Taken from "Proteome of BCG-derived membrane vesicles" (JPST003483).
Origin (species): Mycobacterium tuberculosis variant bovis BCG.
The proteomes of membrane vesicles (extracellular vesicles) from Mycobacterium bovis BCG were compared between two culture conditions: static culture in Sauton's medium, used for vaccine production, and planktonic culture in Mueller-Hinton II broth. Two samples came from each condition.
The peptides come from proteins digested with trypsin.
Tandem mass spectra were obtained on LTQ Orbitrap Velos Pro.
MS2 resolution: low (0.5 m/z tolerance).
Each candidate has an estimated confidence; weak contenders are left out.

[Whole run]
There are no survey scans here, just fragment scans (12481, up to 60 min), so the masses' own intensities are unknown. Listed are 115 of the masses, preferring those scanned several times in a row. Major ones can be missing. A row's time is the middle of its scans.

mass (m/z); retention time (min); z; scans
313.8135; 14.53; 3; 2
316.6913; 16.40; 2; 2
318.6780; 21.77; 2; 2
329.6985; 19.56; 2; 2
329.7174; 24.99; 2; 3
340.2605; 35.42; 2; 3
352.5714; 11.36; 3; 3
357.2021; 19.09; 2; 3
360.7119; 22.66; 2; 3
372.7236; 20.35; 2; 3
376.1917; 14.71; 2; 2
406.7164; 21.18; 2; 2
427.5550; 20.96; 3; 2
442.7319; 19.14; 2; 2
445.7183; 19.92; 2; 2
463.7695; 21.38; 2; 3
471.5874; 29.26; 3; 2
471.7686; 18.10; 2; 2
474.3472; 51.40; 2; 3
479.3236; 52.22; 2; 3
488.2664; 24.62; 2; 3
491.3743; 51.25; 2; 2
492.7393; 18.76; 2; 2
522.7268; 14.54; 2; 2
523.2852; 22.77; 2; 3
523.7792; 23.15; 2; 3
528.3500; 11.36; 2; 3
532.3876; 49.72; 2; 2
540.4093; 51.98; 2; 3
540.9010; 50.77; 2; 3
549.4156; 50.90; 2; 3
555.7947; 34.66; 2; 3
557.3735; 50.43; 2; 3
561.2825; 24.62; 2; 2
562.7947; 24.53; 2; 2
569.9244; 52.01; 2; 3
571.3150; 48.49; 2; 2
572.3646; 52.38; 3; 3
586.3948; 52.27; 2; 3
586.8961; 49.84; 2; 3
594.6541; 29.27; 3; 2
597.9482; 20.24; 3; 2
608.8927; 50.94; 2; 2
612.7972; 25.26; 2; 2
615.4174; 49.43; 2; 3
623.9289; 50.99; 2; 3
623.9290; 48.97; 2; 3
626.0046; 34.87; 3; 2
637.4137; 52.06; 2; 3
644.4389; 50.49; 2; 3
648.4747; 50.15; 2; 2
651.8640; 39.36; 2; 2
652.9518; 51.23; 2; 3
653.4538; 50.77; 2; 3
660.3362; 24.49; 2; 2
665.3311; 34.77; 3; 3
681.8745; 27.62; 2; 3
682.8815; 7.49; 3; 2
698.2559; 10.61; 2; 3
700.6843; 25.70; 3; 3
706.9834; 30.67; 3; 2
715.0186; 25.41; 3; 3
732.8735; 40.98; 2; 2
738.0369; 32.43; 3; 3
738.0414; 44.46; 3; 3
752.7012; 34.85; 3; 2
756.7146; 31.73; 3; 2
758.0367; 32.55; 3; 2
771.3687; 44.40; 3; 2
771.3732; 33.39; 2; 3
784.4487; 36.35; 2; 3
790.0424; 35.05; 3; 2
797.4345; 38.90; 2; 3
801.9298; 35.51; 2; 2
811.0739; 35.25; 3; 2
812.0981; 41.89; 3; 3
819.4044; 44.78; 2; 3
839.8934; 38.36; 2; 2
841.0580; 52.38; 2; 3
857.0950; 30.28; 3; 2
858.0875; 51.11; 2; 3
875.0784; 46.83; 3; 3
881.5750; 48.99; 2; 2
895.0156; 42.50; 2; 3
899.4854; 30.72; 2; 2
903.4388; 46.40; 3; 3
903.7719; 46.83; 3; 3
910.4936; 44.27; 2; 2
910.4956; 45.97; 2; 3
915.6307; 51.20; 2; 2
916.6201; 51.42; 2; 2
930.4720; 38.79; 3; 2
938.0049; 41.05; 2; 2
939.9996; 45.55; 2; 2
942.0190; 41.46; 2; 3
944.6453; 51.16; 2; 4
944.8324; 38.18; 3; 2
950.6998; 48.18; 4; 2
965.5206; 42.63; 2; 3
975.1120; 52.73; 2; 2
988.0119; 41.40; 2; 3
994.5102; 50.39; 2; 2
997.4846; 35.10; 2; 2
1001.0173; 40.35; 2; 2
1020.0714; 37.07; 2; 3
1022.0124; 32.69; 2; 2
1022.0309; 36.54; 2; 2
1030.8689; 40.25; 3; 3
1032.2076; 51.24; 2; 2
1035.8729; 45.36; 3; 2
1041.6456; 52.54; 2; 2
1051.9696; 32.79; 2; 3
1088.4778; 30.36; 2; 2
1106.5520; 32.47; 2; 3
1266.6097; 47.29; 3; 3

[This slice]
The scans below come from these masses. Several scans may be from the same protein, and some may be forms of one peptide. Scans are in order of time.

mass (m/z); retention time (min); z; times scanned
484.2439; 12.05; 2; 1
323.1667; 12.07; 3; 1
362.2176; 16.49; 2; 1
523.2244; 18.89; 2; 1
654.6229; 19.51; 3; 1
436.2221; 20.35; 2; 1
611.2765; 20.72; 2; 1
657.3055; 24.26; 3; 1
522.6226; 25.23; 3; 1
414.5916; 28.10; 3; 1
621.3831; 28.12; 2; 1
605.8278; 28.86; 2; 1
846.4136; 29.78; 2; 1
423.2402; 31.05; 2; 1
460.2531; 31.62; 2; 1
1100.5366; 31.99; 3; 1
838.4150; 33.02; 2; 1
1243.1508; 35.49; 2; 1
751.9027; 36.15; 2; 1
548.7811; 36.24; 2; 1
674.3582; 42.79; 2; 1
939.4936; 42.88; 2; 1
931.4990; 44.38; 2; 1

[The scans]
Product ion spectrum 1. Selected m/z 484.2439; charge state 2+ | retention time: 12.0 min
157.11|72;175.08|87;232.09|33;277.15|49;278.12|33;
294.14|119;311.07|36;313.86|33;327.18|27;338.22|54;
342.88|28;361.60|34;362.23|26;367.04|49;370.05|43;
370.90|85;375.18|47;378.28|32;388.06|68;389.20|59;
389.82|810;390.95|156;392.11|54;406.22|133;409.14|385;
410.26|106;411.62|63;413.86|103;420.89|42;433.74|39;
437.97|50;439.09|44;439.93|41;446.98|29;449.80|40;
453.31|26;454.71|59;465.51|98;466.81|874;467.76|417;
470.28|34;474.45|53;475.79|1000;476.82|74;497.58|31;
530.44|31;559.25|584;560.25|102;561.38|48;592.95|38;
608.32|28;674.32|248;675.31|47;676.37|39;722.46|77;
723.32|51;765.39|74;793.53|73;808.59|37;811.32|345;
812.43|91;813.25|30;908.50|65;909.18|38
Ion assignments: 175.08 = y(1) +R; 559.25 = y(6); 674.32 = y(7) +D; 811.32 = y(8) +H; 406.22 = y(8)++; 294.14 = b(2) +RH; 409.14 = b(3) +D; 608.32 = b(6) +AAG; 157.11 = y(1)-H2O; 277.15 = b(2)-NH3; 765.39 = a(8); 410.26 = b(3) 13C; 560.25 = y(6) 13C; 675.31 = y(7) 13C; 812.43 = y(8) 13C
Candidate sequences: {"RHDAAGNAR": "99%"}

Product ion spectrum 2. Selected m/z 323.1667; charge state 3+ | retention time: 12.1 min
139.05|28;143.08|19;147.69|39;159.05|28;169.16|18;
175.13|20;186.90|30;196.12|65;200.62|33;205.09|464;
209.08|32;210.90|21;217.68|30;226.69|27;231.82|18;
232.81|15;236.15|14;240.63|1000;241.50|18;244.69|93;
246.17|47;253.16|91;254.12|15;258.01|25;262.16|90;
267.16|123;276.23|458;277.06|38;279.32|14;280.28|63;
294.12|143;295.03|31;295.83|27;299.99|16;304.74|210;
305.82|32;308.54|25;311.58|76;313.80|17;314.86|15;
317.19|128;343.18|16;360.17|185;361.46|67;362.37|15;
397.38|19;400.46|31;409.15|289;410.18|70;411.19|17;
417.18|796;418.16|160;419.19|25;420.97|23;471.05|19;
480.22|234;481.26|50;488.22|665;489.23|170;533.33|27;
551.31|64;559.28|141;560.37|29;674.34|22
Same neutral mass as scan 1, in a different charge state and at about the same time. The peaks in common include scan 1's b(2), b(3), y(6) and y(7).
Ion assignments: 246.17 = y(2) +AR; 360.17 = y(3) +N; 417.18 = y(4) +G; 209.08 = y(4)++; 488.22 = y(5) +A; 244.69 = y(5)++; 559.28 = y(6) +A; 280.28 = y(6)++; 674.34 = y(7) +D; 294.12 = b(2) +RH; 409.15 = b(3) +D; 205.09 = b(3)++; 480.22 = b(4) +A; 240.63 = b(4)++; 551.31 = b(5) +A; 276.23 = b(5)++; 304.74 = b(6)++ +G; 267.16 = b(5)-H2O++; 317.19 = precursor-H2O+++; 410.18 = b(3) 13C; 418.16 = y(4) 13C; 481.26 = b(4) 13C; 489.23 = y(5) 13C; 560.37 = y(6) 13C
Candidate sequences: {"RHDAAGNAR": "99%"}

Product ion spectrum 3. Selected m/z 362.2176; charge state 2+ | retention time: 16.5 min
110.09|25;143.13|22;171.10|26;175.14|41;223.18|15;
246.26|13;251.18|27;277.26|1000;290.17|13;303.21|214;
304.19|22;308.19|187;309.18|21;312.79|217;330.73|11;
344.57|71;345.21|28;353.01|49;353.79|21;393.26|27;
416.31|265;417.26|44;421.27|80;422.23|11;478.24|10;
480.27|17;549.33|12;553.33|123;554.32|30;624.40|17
Ion assignments: 175.14 = y(1) +R; 303.21 = y(3) +GA; 416.31 = y(4) +I; 553.33 = y(5) +H; 277.26 = y(5)++; 312.79 = y(6)++ +A; 171.10 = b(2) +VA; 308.19 = b(3) +H; 421.27 = b(4) +I; 549.33 = b(6) +GA; 290.17 = b(3)-H2O; 143.13 = a(2); 393.26 = a(4); 110.09 = Imm-H; 417.26 = y(4) 13C; 422.23 = b(4) 13C; 554.32 = y(5) 13C
Candidate sequences: {"VAHIGAR": "95%"}

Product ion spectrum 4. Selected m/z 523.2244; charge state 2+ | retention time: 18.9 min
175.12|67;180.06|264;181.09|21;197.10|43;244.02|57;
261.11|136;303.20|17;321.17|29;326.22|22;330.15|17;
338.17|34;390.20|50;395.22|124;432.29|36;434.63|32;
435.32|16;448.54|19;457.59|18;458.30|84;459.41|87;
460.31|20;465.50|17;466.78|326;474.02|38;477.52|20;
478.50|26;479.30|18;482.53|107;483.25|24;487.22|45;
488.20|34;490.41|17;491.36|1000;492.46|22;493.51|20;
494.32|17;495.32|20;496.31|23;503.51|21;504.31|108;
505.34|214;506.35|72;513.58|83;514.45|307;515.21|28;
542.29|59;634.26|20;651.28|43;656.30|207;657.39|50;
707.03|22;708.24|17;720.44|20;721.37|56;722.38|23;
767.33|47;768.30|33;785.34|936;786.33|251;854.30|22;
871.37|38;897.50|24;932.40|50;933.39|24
Ion assignments: 175.12 = y(1) +R; 338.17 = y(2) +Y; 395.22 = y(3) +G; 542.29 = y(4) +M(ox); 656.30 = y(5) +N; 785.34 = y(6) +E; 932.40 = y(7) +M(ox); 466.78 = y(7)++; 261.11 = b(2) +LM(ox); 390.20 = b(3) +E; 504.31 = b(4) +N; 651.28 = b(5) +M(ox); 871.37 = b(7) +GY; 321.17 = y(2)-NH3; 767.33 = y(6)-H2O; 487.22 = b(4)-NH3; 634.26 = b(5)-NH3; 854.30 = b(7)-NH3; 514.45 = precursor-H2O++; 657.39 = y(5) 13C; 786.33 = y(6) 13C; 933.39 = y(7) 13C
Candidate sequences: {"LM(ox)ENM(ox)GYR": "99%"}

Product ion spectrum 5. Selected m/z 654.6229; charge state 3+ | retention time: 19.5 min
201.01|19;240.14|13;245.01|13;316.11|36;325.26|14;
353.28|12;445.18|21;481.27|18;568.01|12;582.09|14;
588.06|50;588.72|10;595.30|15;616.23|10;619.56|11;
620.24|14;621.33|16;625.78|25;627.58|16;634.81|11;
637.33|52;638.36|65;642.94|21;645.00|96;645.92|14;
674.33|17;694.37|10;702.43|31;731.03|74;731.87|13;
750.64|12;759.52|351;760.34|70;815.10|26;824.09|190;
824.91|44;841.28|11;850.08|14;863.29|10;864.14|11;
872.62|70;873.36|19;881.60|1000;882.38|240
Ion assignments: 645.00 = y(14)++; 702.43 = y(15)++ +D; 759.52 = y(17)++ +GG; 824.09 = y(18)++ +E; 881.60 = y(19)++ +D; 588.06 = y(19)+++; 316.11 = b(3) +SLD; 445.18 = b(4) +E
Candidate sequences: {"SLDEGGDGPHGVM(ox)SGTTGSGK": "90%"}

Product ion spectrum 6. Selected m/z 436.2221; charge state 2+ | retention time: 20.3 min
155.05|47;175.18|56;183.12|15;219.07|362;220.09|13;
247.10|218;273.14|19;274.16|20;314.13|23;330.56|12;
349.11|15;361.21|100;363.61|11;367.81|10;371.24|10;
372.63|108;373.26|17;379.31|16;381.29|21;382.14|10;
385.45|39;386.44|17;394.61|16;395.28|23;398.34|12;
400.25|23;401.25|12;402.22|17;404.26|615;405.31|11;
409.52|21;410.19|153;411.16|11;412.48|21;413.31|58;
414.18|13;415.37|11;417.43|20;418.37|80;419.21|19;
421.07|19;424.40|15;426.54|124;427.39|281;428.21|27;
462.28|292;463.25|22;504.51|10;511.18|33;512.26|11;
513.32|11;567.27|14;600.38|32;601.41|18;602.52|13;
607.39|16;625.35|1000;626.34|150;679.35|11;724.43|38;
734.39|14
Ion assignments: 175.18 = y(1) +R; 274.16 = y(2) +V; 361.21 = y(3) +S; 462.28 = y(4) +T; 625.35 = y(5) +Y; 724.43 = y(6) +V; 247.10 = b(2) +M(ox)V; 410.19 = b(3) +Y; 511.18 = b(4) +T; 219.07 = a(2); 427.39 = precursor-H2O++; 411.16 = b(3) 13C; 463.25 = y(4) 13C; 512.26 = b(4) 13C; 626.34 = y(5) 13C
Candidate sequences: {"M(ox)VYTSVR": "99%"}

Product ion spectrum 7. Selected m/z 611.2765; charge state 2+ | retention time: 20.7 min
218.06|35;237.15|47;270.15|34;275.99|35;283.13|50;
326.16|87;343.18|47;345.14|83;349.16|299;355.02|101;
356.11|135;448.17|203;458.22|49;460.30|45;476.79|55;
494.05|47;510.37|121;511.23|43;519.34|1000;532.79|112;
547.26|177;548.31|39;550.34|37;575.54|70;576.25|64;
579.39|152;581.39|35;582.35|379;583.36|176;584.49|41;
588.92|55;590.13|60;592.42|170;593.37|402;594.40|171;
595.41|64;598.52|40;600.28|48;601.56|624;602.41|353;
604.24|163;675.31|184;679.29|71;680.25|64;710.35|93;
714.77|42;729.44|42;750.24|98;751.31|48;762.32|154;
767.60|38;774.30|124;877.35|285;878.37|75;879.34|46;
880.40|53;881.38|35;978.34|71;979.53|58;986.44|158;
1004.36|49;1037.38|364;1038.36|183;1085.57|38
Ion assignments: 218.06 = y(2) +AK; 448.17 = y(4) +DD; 604.24 = y(6) +GV; 675.31 = y(7) +A; 762.32 = y(8) +S; 877.35 = y(9) +D; 1037.38 = y(10) +C(cam); 519.34 = y(10)++; 345.14 = b(3) +AIC(cam); 460.30 = b(4) +D; 774.30 = b(8); 1004.36 = b(10) +DD; 510.37 = y(10)-H2O++; 600.28 = b(6)-H2O; 986.44 = b(10)-H2O; 547.26 = y(5) or b(5); 878.37 = y(9) 13C; 1038.36 = y(10) 13C
Candidate sequences: {"AIC(cam)DSAGVDDAK": "99%"}

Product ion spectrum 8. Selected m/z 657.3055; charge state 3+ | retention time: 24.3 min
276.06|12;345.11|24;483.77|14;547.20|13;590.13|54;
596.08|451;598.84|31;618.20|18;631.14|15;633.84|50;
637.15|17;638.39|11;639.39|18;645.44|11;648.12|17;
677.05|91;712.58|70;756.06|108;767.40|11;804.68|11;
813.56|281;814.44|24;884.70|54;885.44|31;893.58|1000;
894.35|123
Ion assignments: 598.84 = y(10)++; 677.05 = y(12)++ +GV; 712.58 = y(13)++ +A; 756.06 = y(14)++ +S; 813.56 = y(15)++ +D; 893.58 = y(16)++ +C(cam); 596.08 = y(16)+++; 633.84 = y(17)+++ +I; 345.11 = b(3) +AIC(cam)
Candidate sequences: {"AIC(cam)DSAGVDDAKEYNSVR": "99%"}

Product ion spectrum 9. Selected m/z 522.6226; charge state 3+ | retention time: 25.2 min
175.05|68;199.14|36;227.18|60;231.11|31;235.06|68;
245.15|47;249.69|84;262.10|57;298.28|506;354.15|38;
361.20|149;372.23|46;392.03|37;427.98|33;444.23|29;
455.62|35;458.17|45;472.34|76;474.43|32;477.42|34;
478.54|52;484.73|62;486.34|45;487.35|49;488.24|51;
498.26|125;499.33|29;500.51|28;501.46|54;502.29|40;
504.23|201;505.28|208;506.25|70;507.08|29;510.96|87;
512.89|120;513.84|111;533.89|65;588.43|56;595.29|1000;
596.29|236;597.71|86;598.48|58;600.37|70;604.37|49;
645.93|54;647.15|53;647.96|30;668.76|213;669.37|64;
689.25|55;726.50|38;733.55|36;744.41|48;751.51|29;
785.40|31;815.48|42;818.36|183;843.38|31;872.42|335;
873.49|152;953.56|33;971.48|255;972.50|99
Ion assignments: 175.05 = y(1) +R; 262.10 = y(2) +S; 361.20 = y(3) +V; 498.26 = y(4) +H; 249.69 = y(4)++; 595.29 = y(5) +P; 298.28 = y(5)++; 751.51 = y(7) +GV; 533.89 = y(10)++ +PFA; 597.71 = y(11)++ +K; 372.23 = b(5); 744.41 = b(8) +KPF; 815.48 = b(9) +A; 872.42 = b(10) +G; 971.48 = b(11) +V; 486.34 = b(11)++; 354.15 = b(5)-H2O; 499.33 = y(4) 13C; 596.29 = y(5) 13C; 873.49 = b(10) 13C; 972.50 = b(11) 13C
Candidate sequences: {"GGSAVKPFAGVPHVSR": "99%"}

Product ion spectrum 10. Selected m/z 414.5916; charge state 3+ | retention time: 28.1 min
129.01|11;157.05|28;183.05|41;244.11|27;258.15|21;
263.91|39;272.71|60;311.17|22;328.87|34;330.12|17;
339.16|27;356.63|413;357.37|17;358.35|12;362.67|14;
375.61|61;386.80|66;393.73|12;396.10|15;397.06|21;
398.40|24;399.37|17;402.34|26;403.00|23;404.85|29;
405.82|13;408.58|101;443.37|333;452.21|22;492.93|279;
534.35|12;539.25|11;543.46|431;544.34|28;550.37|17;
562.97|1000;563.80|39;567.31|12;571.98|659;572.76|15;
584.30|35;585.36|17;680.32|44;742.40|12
Ion assignments: 272.71 = y(4)++; 386.80 = y(6)++ +ID; 443.37 = y(7)++ +I; 492.93 = y(8)++ +V; 543.46 = y(9)++ +T; 571.98 = y(10)++ +G; 157.05 = b(2) +VG; 258.15 = b(3) +T; 562.97 = y(10)-H2O++; 339.16 = b(4)-H2O; 404.85 = b(8)-H2O++; 408.58 = precursor-H2O+++
Candidate sequences: {"VGTVIIDQLRK": "99%"}

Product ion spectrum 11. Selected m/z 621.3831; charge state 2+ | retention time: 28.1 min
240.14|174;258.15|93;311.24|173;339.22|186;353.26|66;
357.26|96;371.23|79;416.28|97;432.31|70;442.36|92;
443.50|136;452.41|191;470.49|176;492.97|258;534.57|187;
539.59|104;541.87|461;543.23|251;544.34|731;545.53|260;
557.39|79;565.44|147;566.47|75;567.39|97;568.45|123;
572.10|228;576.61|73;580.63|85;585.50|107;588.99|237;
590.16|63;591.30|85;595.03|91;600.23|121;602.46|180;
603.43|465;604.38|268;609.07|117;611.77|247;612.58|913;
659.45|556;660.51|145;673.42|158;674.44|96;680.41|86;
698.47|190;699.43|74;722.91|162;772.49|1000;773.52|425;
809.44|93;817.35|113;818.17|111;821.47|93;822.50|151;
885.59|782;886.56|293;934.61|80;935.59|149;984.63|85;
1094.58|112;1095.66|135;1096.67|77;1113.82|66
Same neutral mass as scan 10, at another charge and at about the same time. Recurring here: that scan's b(3), y(7)++, y(8)++ and y(10)++.
Ion assignments: 416.28 = y(3) +LRK; 544.34 = y(4) +Q; 659.45 = y(5) +D; 772.49 = y(6) +I; 885.59 = y(7) +I; 443.50 = y(7)++; 984.63 = y(8) +V; 492.97 = y(8)++; 572.10 = y(10)++ +GT; 258.15 = b(3) +VGT; 357.26 = b(4) +V; 470.49 = b(5) +I; 698.47 = b(7) +ID; 1095.66 = b(10) +QLR; 240.14 = b(3)-H2O; 339.22 = b(4)-H2O; 452.41 = b(5)-H2O; 565.44 = b(6)-H2O; 680.41 = b(7)-H2O; 809.44 = b(8)-NH3; 442.36 = a(5); 612.58 = precursor-H2O++; 545.53 = y(4) 13C; 660.51 = y(5) 13C; 699.43 = b(7) 13C; 773.52 = y(6) 13C; 886.56 = y(7) 13C; 1096.67 = b(10) 13C
Candidate sequences: {"VGTVIIDQLRK": "99%"}

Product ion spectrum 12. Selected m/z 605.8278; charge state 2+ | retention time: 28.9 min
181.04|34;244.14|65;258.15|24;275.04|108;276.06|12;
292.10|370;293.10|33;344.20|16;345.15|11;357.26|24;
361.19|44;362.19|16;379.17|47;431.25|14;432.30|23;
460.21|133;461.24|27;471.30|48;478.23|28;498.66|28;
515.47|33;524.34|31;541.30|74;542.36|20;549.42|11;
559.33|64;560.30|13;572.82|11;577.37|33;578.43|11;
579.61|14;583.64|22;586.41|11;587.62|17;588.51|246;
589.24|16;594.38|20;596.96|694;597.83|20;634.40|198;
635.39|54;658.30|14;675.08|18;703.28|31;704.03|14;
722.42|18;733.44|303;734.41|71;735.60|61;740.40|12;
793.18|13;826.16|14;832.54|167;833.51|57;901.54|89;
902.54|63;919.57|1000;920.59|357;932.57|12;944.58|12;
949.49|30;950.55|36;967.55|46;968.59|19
Ion assignments: 244.14 = y(2) +PK; 357.26 = y(3) +L; 471.30 = y(4) +N; 634.40 = y(5) +Y; 733.44 = y(6) +V; 832.54 = y(7) +V; 919.57 = y(8) +S; 524.34 = y(9)++ +Q; 292.10 = b(2) +YQ; 379.17 = b(3) +S; 478.23 = b(4) +V; 577.37 = b(5) +V; 740.40 = b(6) +Y; 967.55 = b(8) +NL; 901.54 = y(8)-H2O; 275.04 = b(2)-NH3; 361.19 = b(3)-H2O; 460.21 = b(4)-H2O; 559.33 = b(5)-H2O; 949.49 = b(8)-H2O; 950.55 = b(8)-NH3; 596.96 = precursor-H2O++; 578.43 = b(5) 13C; 635.39 = y(5) 13C; 734.41 = y(6) 13C; 833.51 = y(7) 13C; 920.59 = y(8) 13C; 968.59 = b(8) 13C
Candidate sequences: {"YQSVVYNLPK": "99%"}

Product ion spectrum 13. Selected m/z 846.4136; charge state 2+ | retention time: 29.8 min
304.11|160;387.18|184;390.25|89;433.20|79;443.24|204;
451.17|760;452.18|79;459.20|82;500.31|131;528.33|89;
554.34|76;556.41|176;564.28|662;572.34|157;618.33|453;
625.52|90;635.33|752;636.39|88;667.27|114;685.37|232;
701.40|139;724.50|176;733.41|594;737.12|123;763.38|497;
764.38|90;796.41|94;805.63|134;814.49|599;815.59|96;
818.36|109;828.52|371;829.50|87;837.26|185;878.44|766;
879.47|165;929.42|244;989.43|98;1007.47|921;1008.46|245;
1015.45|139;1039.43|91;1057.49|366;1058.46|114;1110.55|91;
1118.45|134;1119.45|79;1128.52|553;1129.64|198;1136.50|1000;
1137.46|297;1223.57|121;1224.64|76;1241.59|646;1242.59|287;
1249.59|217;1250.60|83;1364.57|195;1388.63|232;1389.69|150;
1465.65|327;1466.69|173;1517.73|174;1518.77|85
Ion assignments: 304.11 = y(2) +ER; 451.17 = y(3) +M(ox); 564.28 = y(4) +L; 635.33 = y(5) +A; 763.38 = y(6) +Q; 878.44 = y(7) +D; 1007.47 = y(8) +E; 1136.50 = y(9) +E; 1249.59 = y(10) +L; 625.52 = y(10)++; 1364.57 = y(11) +D; 1465.65 = y(12) +T; 733.41 = y(12)++; 443.24 = b(4); 556.41 = b(5) +L; 685.37 = b(6) +E; 814.49 = b(7) +E; 929.42 = b(8) +D; 1057.49 = b(9) +Q; 1128.52 = b(10) +A; 1241.59 = b(11) +L; 1388.63 = b(12) +M(ox); 1517.73 = b(13) +E; 433.20 = y(3)-H2O; 618.33 = y(5)-NH3; 989.43 = y(8)-H2O; 1118.45 = y(9)-H2O; 724.50 = y(12)-H2O++; 667.27 = b(6)-H2O; 796.41 = b(7)-H2O; 1039.43 = b(9)-H2O; 1110.55 = b(10)-H2O; 1223.57 = b(11)-H2O; 528.33 = a(5); 837.26 = precursor-H2O++; 452.18 = y(3) 13C; 636.39 = y(5) 13C; 764.38 = y(6) 13C; 815.59 = b(7) 13C; 879.47 = y(7) 13C; 1008.46 = y(8) 13C; 1058.46 = b(9) 13C; 1129.64 = b(10) 13C; 1137.46 = y(9) 13C; 1242.59 = b(11) 13C; 1250.60 = y(10) 13C; 1389.69 = b(12) 13C; 1466.69 = y(12) 13C; 1518.77 = b(13) 13C
Candidate sequences: {"IITDLEEDQALM(ox)ER": "99%"}

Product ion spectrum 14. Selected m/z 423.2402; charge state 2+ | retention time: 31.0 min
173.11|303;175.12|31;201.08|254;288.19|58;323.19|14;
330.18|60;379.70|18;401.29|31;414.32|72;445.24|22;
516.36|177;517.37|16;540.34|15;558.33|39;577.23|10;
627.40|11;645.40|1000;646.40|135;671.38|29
Ion assignments: 175.12 = y(1) +R; 288.19 = y(2) +I; 401.29 = y(3) +I; 516.36 = y(4) +D; 645.40 = y(5) +E; 201.08 = b(2) +SL; 330.18 = b(3) +E; 445.24 = b(4) +D; 558.33 = b(5) +I; 671.38 = b(6) +I; 627.40 = y(5)-H2O; 540.34 = b(5)-H2O; 173.11 = a(2); 414.32 = precursor-H2O++; 517.37 = y(4) 13C; 646.40 = y(5) 13C
Candidate sequences: {"SLEDIIR": "99%"}

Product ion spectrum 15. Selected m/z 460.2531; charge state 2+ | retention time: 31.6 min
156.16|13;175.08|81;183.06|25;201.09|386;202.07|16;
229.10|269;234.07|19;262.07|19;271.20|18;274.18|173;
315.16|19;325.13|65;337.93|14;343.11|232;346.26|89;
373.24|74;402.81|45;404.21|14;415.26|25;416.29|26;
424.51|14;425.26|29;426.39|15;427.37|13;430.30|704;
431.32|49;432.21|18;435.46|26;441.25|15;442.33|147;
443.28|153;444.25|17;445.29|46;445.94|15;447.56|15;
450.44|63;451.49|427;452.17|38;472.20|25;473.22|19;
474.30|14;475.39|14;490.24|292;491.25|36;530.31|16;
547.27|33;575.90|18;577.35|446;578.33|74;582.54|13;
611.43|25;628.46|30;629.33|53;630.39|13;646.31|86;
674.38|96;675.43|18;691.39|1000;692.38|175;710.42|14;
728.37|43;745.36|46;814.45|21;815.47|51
Ion assignments: 175.08 = y(1) +R; 274.18 = y(2) +V; 373.24 = y(3) +V; 430.30 = y(4) +G; 577.35 = y(5) +F; 691.39 = y(6) +N; 346.26 = y(6)++; 402.81 = y(7)++ +L; 229.10 = b(2) +DL; 343.11 = b(3) +N; 490.24 = b(4) +F; 547.27 = b(5) +G; 646.31 = b(6) +V; 745.36 = b(7) +V; 674.38 = y(6)-NH3; 325.13 = b(3)-H2O; 472.20 = b(4)-H2O; 629.33 = b(6)-NH3; 728.37 = b(7)-NH3; 201.09 = a(2); 451.49 = precursor-H2O++; 431.32 = y(4) 13C; 491.25 = b(4) 13C; 578.33 = y(5) 13C; 630.39 = b(6)-NH3 13C; 675.43 = y(6)-NH3 13C; 692.38 = y(6) 13C
Candidate sequences: {"DLNFGVVR": "99%"}

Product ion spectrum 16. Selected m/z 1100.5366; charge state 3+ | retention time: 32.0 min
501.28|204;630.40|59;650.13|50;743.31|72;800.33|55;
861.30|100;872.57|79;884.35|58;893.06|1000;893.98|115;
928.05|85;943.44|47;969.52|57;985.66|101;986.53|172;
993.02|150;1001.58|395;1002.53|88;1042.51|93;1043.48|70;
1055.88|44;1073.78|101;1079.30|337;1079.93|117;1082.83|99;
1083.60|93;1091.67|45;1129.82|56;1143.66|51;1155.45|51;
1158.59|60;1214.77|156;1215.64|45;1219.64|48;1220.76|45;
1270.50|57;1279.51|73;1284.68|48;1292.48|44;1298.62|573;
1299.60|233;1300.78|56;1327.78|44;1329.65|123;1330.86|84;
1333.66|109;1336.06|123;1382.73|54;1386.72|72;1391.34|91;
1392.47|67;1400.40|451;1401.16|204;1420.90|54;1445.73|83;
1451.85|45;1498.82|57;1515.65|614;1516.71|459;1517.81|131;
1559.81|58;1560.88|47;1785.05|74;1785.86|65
Ion assignments: 501.28 = y(5); 630.40 = y(6) +E; 743.31 = y(7) +L; 872.57 = y(8) +E; 985.66 = y(9) +I; 1298.62 = y(12) +PTD; 1445.73 = y(13) +M(ox); 1559.81 = y(14) +N; 893.06 = y(16)++ +PQ; 1079.30 = y(19)++ +WGE; 1420.90 = y(25)++; 943.44 = b(9); 1042.51 = b(10) +V; 1143.66 = b(11) +T; 1329.65 = b(12) +W; 1386.72 = b(13) +G; 1515.65 = b(14) +E; 928.05 = b(17)++ +PQN; 1001.58 = b(18)++ +M(ox); 1214.77 = b(22)++; 1336.06 = b(24)++ +EL; 1400.40 = b(25)++ +E; 1091.67 = b(20)-H2O++; 1391.34 = b(25)-H2O++; 1043.48 = b(10) 13C; 1299.60 = y(12) 13C; 1516.71 = b(14) 13C; 1560.88 = y(14) 13C
Candidate sequences: {"VGVGM(ox)TRPEVTWGEPQNM(ox)PTDIELEPVTGK": "99%"}

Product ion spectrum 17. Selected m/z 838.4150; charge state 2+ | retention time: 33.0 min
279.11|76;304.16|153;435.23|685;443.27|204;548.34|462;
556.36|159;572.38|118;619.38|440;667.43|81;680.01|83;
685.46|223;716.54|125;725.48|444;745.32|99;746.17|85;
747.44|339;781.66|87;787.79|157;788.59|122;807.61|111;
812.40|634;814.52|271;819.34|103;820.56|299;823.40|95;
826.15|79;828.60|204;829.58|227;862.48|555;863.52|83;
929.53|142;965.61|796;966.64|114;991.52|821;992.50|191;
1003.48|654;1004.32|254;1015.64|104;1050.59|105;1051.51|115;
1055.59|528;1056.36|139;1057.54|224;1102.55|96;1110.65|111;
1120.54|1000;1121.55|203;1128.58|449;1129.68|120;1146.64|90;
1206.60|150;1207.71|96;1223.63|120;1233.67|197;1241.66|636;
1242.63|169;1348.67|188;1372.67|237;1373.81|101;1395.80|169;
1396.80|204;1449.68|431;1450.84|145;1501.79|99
Relative to scan 13, the neutral mass is about 16.00 Da lighter. Recurring here: that scan's b(5), b(6), b(7), b(8), b(9), b(10), b(11) and y(2). Shifted by that mass: that scan's b(12) to 1372.67, b(13) to 1501.79, y(3) to 435.23, y(4) to 548.34, y(5) to 619.38.
Ion assignments: 304.16 = y(2) +ER; 435.23 = y(3) +M; 548.34 = y(4) +L; 619.38 = y(5) +A; 747.44 = y(6) +Q; 862.48 = y(7) +D; 991.52 = y(8) +E; 1120.54 = y(9) +E; 1233.67 = y(10) +L; 1348.67 = y(11) +D; 1449.68 = y(12) +T; 725.48 = y(12)++; 443.27 = b(4); 556.36 = b(5) +L; 685.46 = b(6) +E; 814.52 = b(7) +E; 929.53 = b(8) +D; 1057.54 = b(9) +Q; 1128.58 = b(10) +A; 1241.66 = b(11) +L; 1372.67 = b(12) +M; 1501.79 = b(13) +E; 1102.55 = y(9)-H2O; 716.54 = y(12)-H2O++; 667.43 = b(6)-H2O; 1110.65 = b(10)-H2O; 1223.63 = b(11)-H2O; 829.58 = precursor-H2O++; 863.52 = y(7) 13C; 992.50 = y(8) 13C; 1121.55 = y(9) 13C; 1129.68 = b(10) 13C; 1242.63 = b(11) 13C; 1373.81 = b(12) 13C; 1450.84 = y(12) 13C
Candidate sequences: {"IITDLEEDQALMER": "99%"}

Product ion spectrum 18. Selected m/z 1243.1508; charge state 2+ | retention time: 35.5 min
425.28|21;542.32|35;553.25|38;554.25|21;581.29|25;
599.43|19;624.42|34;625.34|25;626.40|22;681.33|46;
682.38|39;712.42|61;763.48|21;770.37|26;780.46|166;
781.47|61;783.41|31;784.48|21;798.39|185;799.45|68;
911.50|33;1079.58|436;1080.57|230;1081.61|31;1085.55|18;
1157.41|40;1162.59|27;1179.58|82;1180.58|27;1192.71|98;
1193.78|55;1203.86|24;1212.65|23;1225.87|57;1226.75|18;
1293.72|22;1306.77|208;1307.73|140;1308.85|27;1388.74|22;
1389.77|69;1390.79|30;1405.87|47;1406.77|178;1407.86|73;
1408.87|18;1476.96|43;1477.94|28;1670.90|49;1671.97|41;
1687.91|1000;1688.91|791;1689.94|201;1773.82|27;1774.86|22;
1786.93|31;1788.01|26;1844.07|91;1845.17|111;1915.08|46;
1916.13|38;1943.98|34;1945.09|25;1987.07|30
Ion assignments: 542.32 = y(4); 712.42 = y(6) +GL; 783.41 = y(7) +A; 911.50 = y(8) +Q; 1079.58 = y(10) +PA; 1192.71 = y(11) +L; 1306.77 = y(12) +N; 1405.87 = y(13) +V; 1476.96 = y(14) +A; 1687.91 = y(16) +PN; 1786.93 = y(17) +V; 1844.07 = y(18) +G; 1915.08 = y(19) +A; 798.39 = b(10); 1179.58 = b(14); 1293.72 = b(15) +N; 1406.77 = b(16) +L; 1773.82 = b(20); 1943.98 = b(22) +GL; 1670.90 = y(16)-NH3; 553.25 = b(7)-H2O; 624.42 = b(8)-H2O; 681.33 = b(9)-H2O; 780.46 = b(10)-H2O; 1162.59 = b(14)-NH3; 1389.77 = b(16)-NH3; 770.37 = a(10); 799.45 = b(10) 13C; 1180.58 = b(14) 13C; 1193.78 = y(11) 13C; 1307.73 = y(12) 13C; 1390.79 = b(16)-NH3 13C; 1407.86 = b(16) 13C; 1477.94 = y(14) 13C; 1671.97 = y(16)-NH3 13C; 1688.91 = y(16) 13C; 1774.86 = b(20) 13C; 1788.01 = y(17) 13C; 1845.17 = y(18) 13C; 1945.09 = b(22) 13C
Candidate sequences: {"TAGAAQAAGVPNAVNLPAQAGLGYFR": "99%"}

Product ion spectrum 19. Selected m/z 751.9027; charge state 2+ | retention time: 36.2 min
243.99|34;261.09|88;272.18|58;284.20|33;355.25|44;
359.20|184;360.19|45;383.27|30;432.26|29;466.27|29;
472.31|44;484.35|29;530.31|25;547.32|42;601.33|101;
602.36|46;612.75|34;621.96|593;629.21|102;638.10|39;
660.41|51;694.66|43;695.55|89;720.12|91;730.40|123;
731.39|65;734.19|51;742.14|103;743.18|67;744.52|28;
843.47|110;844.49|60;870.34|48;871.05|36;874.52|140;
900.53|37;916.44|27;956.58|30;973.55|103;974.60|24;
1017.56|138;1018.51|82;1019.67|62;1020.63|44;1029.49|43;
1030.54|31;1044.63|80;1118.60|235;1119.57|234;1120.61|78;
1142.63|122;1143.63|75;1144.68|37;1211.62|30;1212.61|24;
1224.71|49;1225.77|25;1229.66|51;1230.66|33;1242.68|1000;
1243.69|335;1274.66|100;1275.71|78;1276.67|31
Ion assignments: 432.26 = y(4); 547.32 = y(5) +D; 660.41 = y(6) +L; 874.52 = y(8) +DV; 973.55 = y(9) +V; 1044.63 = y(10) +A; 1242.68 = y(12) +PT; 621.96 = y(12)++; 695.55 = y(13)++ +M(ox); 261.09 = b(2) +IM(ox); 629.21 = b(6); 744.52 = b(7) +D; 843.47 = b(8) +V; 1224.71 = y(12)-H2O; 601.33 = a(6); 844.49 = b(8) 13C; 974.60 = y(9) 13C; 1225.77 = y(12)-H2O 13C; 1243.69 = y(12) 13C
Candidate sequences: {"IM(ox)PTAVDVLDSIGR": "99%"}

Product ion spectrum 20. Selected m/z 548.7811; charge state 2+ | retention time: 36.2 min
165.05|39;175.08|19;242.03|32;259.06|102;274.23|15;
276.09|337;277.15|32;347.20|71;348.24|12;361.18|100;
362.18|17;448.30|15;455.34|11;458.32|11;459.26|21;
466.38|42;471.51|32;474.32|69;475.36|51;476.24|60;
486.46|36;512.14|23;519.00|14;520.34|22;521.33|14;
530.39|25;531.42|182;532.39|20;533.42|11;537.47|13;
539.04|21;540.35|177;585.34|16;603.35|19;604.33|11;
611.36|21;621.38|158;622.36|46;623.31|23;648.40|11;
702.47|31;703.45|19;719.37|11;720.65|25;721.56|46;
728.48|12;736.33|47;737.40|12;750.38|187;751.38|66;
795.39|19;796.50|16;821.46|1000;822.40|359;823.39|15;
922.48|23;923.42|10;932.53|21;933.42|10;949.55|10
Ion assignments: 361.18 = y(2) +WR; 474.32 = y(3) +L; 621.38 = y(4) +F; 750.38 = y(5) +E; 821.46 = y(6) +A; 276.09 = b(2) +FQ; 347.20 = b(3) +A; 476.24 = b(4) +E; 623.31 = b(5) +F; 736.33 = b(6) +L; 922.48 = b(7) +W; 932.53 = y(7)-NH3; 259.06 = b(2)-NH3; 459.26 = b(4)-NH3; 362.18 = y(2) 13C; 622.36 = y(4) 13C; 737.40 = b(6) 13C; 751.38 = y(5) 13C; 822.40 = y(6) 13C; 923.42 = b(7) 13C; 933.42 = y(7)-NH3 13C
Candidate sequences: {"FQAEFLWR": "99%"}

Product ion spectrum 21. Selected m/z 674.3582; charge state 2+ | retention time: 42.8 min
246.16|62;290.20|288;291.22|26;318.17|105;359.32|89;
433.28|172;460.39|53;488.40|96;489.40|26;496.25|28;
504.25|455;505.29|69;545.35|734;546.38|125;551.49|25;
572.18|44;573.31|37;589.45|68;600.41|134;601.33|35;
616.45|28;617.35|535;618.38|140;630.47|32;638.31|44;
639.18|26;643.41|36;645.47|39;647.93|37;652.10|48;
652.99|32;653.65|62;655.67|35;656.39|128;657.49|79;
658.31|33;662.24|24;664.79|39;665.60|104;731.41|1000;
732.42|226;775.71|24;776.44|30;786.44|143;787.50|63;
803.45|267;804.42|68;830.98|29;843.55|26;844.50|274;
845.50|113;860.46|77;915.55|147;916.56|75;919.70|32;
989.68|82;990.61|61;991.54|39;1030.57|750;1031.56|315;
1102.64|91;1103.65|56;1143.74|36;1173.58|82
Ion assignments: 246.16 = y(2) +AR; 359.32 = y(3) +I; 488.40 = y(4) +E; 545.35 = y(5) +G; 731.41 = y(6) +W; 844.50 = y(7) +L; 915.55 = y(8) +A; 1030.57 = y(9) +D; 1143.74 = y(10) +L; 318.17 = b(2) +(cam)-FL; 433.28 = b(3) +D; 504.25 = b(4) +A; 617.35 = b(5) +L; 803.45 = b(6) +W; 860.46 = b(7) +G; 1102.64 = b(9) +EI; 1173.58 = b(10) +A; 786.44 = b(6)-NH3; 290.20 = a(2); 665.60 = precursor-H2O++; 489.40 = y(4) 13C; 505.29 = b(4) 13C; 546.38 = y(5) 13C; 618.38 = b(5) 13C; 732.42 = y(6) 13C; 787.50 = b(6)-NH3 13C; 804.42 = b(6) 13C; 845.50 = y(7) 13C; 916.56 = y(8) 13C; 1031.56 = y(9) 13C; 1103.65 = b(9) 13C
Candidate sequences: {"(cam)-FLDALWGEIAR": "90%"}

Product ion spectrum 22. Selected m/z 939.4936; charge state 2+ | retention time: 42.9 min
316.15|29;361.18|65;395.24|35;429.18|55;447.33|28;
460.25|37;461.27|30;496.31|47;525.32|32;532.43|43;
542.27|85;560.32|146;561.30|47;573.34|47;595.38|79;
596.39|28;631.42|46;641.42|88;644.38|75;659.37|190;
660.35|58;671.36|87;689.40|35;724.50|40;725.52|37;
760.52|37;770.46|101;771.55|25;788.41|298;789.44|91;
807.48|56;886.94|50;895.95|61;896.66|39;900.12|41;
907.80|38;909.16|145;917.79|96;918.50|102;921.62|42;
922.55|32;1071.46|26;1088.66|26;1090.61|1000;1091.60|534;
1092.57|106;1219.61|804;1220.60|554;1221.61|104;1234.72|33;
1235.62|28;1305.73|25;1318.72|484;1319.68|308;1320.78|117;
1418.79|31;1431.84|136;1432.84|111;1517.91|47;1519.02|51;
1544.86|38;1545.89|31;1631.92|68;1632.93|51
Ion assignments: 361.18 = y(3) +GER; 460.25 = y(4) +V; 573.34 = y(5) +L; 644.38 = y(6) +A; 807.48 = y(7) +Y; 1090.61 = y(9) +PW; 1219.61 = y(10) +E; 1318.72 = y(11) +V; 1431.84 = y(12) +L; 1544.86 = y(13) +L; 1631.92 = y(14) +S; 447.33 = b(4); 560.32 = b(5) +L; 659.37 = b(6) +V; 788.41 = b(7) +E; 1071.46 = b(9) +PW; 1234.72 = b(10) +Y; 1305.73 = b(11) +A; 1418.79 = b(12) +L; 1517.91 = b(13) +V; 316.15 = b(3)-H2O; 429.18 = b(4)-H2O; 542.27 = b(5)-H2O; 641.42 = b(6)-H2O; 770.46 = b(7)-H2O; 532.43 = a(5); 631.42 = a(6); 760.52 = a(7); 561.30 = b(5) 13C; 660.35 = b(6) 13C; 771.55 = b(7)-H2O 13C; 1091.60 = y(9) 13C; 1220.60 = y(10) 13C; 1235.62 = b(10) 13C; 1319.68 = y(11) 13C; 1432.84 = y(12) 13C; 1519.02 = b(13) 13C; 1545.89 = y(13) 13C; 1632.93 = y(14) 13C
Candidate sequences: {"M(ox)VSLLVEPWYALVGER": "99%"}

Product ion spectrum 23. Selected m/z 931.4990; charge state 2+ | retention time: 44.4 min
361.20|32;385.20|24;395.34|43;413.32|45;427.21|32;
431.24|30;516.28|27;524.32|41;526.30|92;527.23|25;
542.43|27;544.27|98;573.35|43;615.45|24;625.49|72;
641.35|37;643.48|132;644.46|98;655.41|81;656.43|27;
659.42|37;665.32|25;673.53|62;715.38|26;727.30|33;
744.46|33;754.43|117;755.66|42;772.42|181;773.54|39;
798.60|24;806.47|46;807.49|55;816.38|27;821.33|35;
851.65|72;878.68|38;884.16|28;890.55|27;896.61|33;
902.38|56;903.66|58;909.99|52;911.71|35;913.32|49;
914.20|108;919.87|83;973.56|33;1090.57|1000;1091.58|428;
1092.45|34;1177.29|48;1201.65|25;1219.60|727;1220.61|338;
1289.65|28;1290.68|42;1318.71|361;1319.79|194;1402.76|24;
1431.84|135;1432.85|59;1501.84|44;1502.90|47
Compared with scan 22, the neutral mass is about 15.99 Da lighter. Recurring here: that scan's y(3), y(5), y(7), y(9), y(10), y(11) and y(12). Shifted by that mass: that scan's b(4) to 431.24, b(5) to 544.27, b(6) to 643.48, b(7) to 772.42, b(11) to 1289.65.
Ion assignments: 361.20 = y(3) +GER; 573.35 = y(5) +LV; 807.49 = y(7) +YA; 1090.57 = y(9) +PW; 1219.60 = y(10) +E; 1318.71 = y(11) +V; 1431.84 = y(12) +L; 431.24 = b(4); 544.27 = b(5) +L; 643.48 = b(6) +V; 772.42 = b(7) +E; 1289.65 = b(11); 1402.76 = b(12) +L; 1501.84 = b(13) +V; 413.32 = b(4)-H2O; 526.30 = b(5)-H2O; 625.49 = b(6)-H2O; 754.43 = b(7)-H2O; 516.28 = a(5); 615.45 = a(6); 744.46 = a(7); 527.23 = b(5)-H2O 13C; 773.54 = b(7) 13C; 1091.58 = y(9) 13C; 1220.61 = y(10) 13C; 1319.79 = y(11) 13C; 1432.85 = y(12) 13C; 1502.90 = b(13) 13C
Candidate sequences: {"MVSLLVEPWYALVGER": "99%"}

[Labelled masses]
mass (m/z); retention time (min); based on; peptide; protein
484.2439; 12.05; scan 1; RHDAAGNAR; eccC5
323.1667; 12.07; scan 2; RHDAAGNAR; eccC5
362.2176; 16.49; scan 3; VAHIGAR; eccC5
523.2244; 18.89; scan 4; LM(ox)ENM(ox)GYR; eccC5
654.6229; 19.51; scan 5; SLDEGGDGPHGVM(ox)SGTTGSGK; eccC5
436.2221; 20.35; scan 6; M(ox)VYTSVR; eccC5
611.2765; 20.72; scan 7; AIC(cam)DSAGVDDAK; eccC5
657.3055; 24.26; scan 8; AIC(cam)DSAGVDDAKEYNSVR; eccC5
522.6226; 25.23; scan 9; GGSAVKPFAGVPHVSR; eccC5
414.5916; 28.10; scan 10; VGTVIIDQLRK; eccC5
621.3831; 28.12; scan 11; VGTVIIDQLRK; eccC5
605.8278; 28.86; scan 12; YQSVVYNLPK; eccC5
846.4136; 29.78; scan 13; IITDLEEDQALM(ox)ER; eccC5
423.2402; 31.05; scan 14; SLEDIIR; eccC5
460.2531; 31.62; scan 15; DLNFGVVR; eccC5
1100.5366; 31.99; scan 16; VGVGM(ox)TRPEVTWGEPQNM(ox)PTDIELEPVTGK; eccC5
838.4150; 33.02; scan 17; IITDLEEDQALMER; eccC5
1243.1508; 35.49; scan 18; TAGAAQAAGVPNAVNLPAQAGLGYFR; eccC5
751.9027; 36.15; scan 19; IM(ox)PTAVDVLDSIGR; eccC5
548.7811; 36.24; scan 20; FQAEFLWR; eccC5
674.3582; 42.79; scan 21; (cam)-FLDALWGEIAR; eccC5
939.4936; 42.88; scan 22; M(ox)VSLLVEPWYALVGER; eccC5
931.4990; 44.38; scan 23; MVSLLVEPWYALVGER; eccC5

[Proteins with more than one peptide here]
- Scans 1, 2, 3, 4, 5, 6, 7, 8, 9, 10, 11, 12, 13, 14, 15, 16, 17, 18, 19, 20, 21, 22 and 23: 19 peptides of ESX-5 secretion system protein EccC5 (eccC5, P9WNA5). These scans cover residues 157-194, 202-227, 276-291, 427-433, 485-505, 534-574, 577-594, 623-636, 659-666, 673-698, 700-714 and 792-802 of its 1391 residues.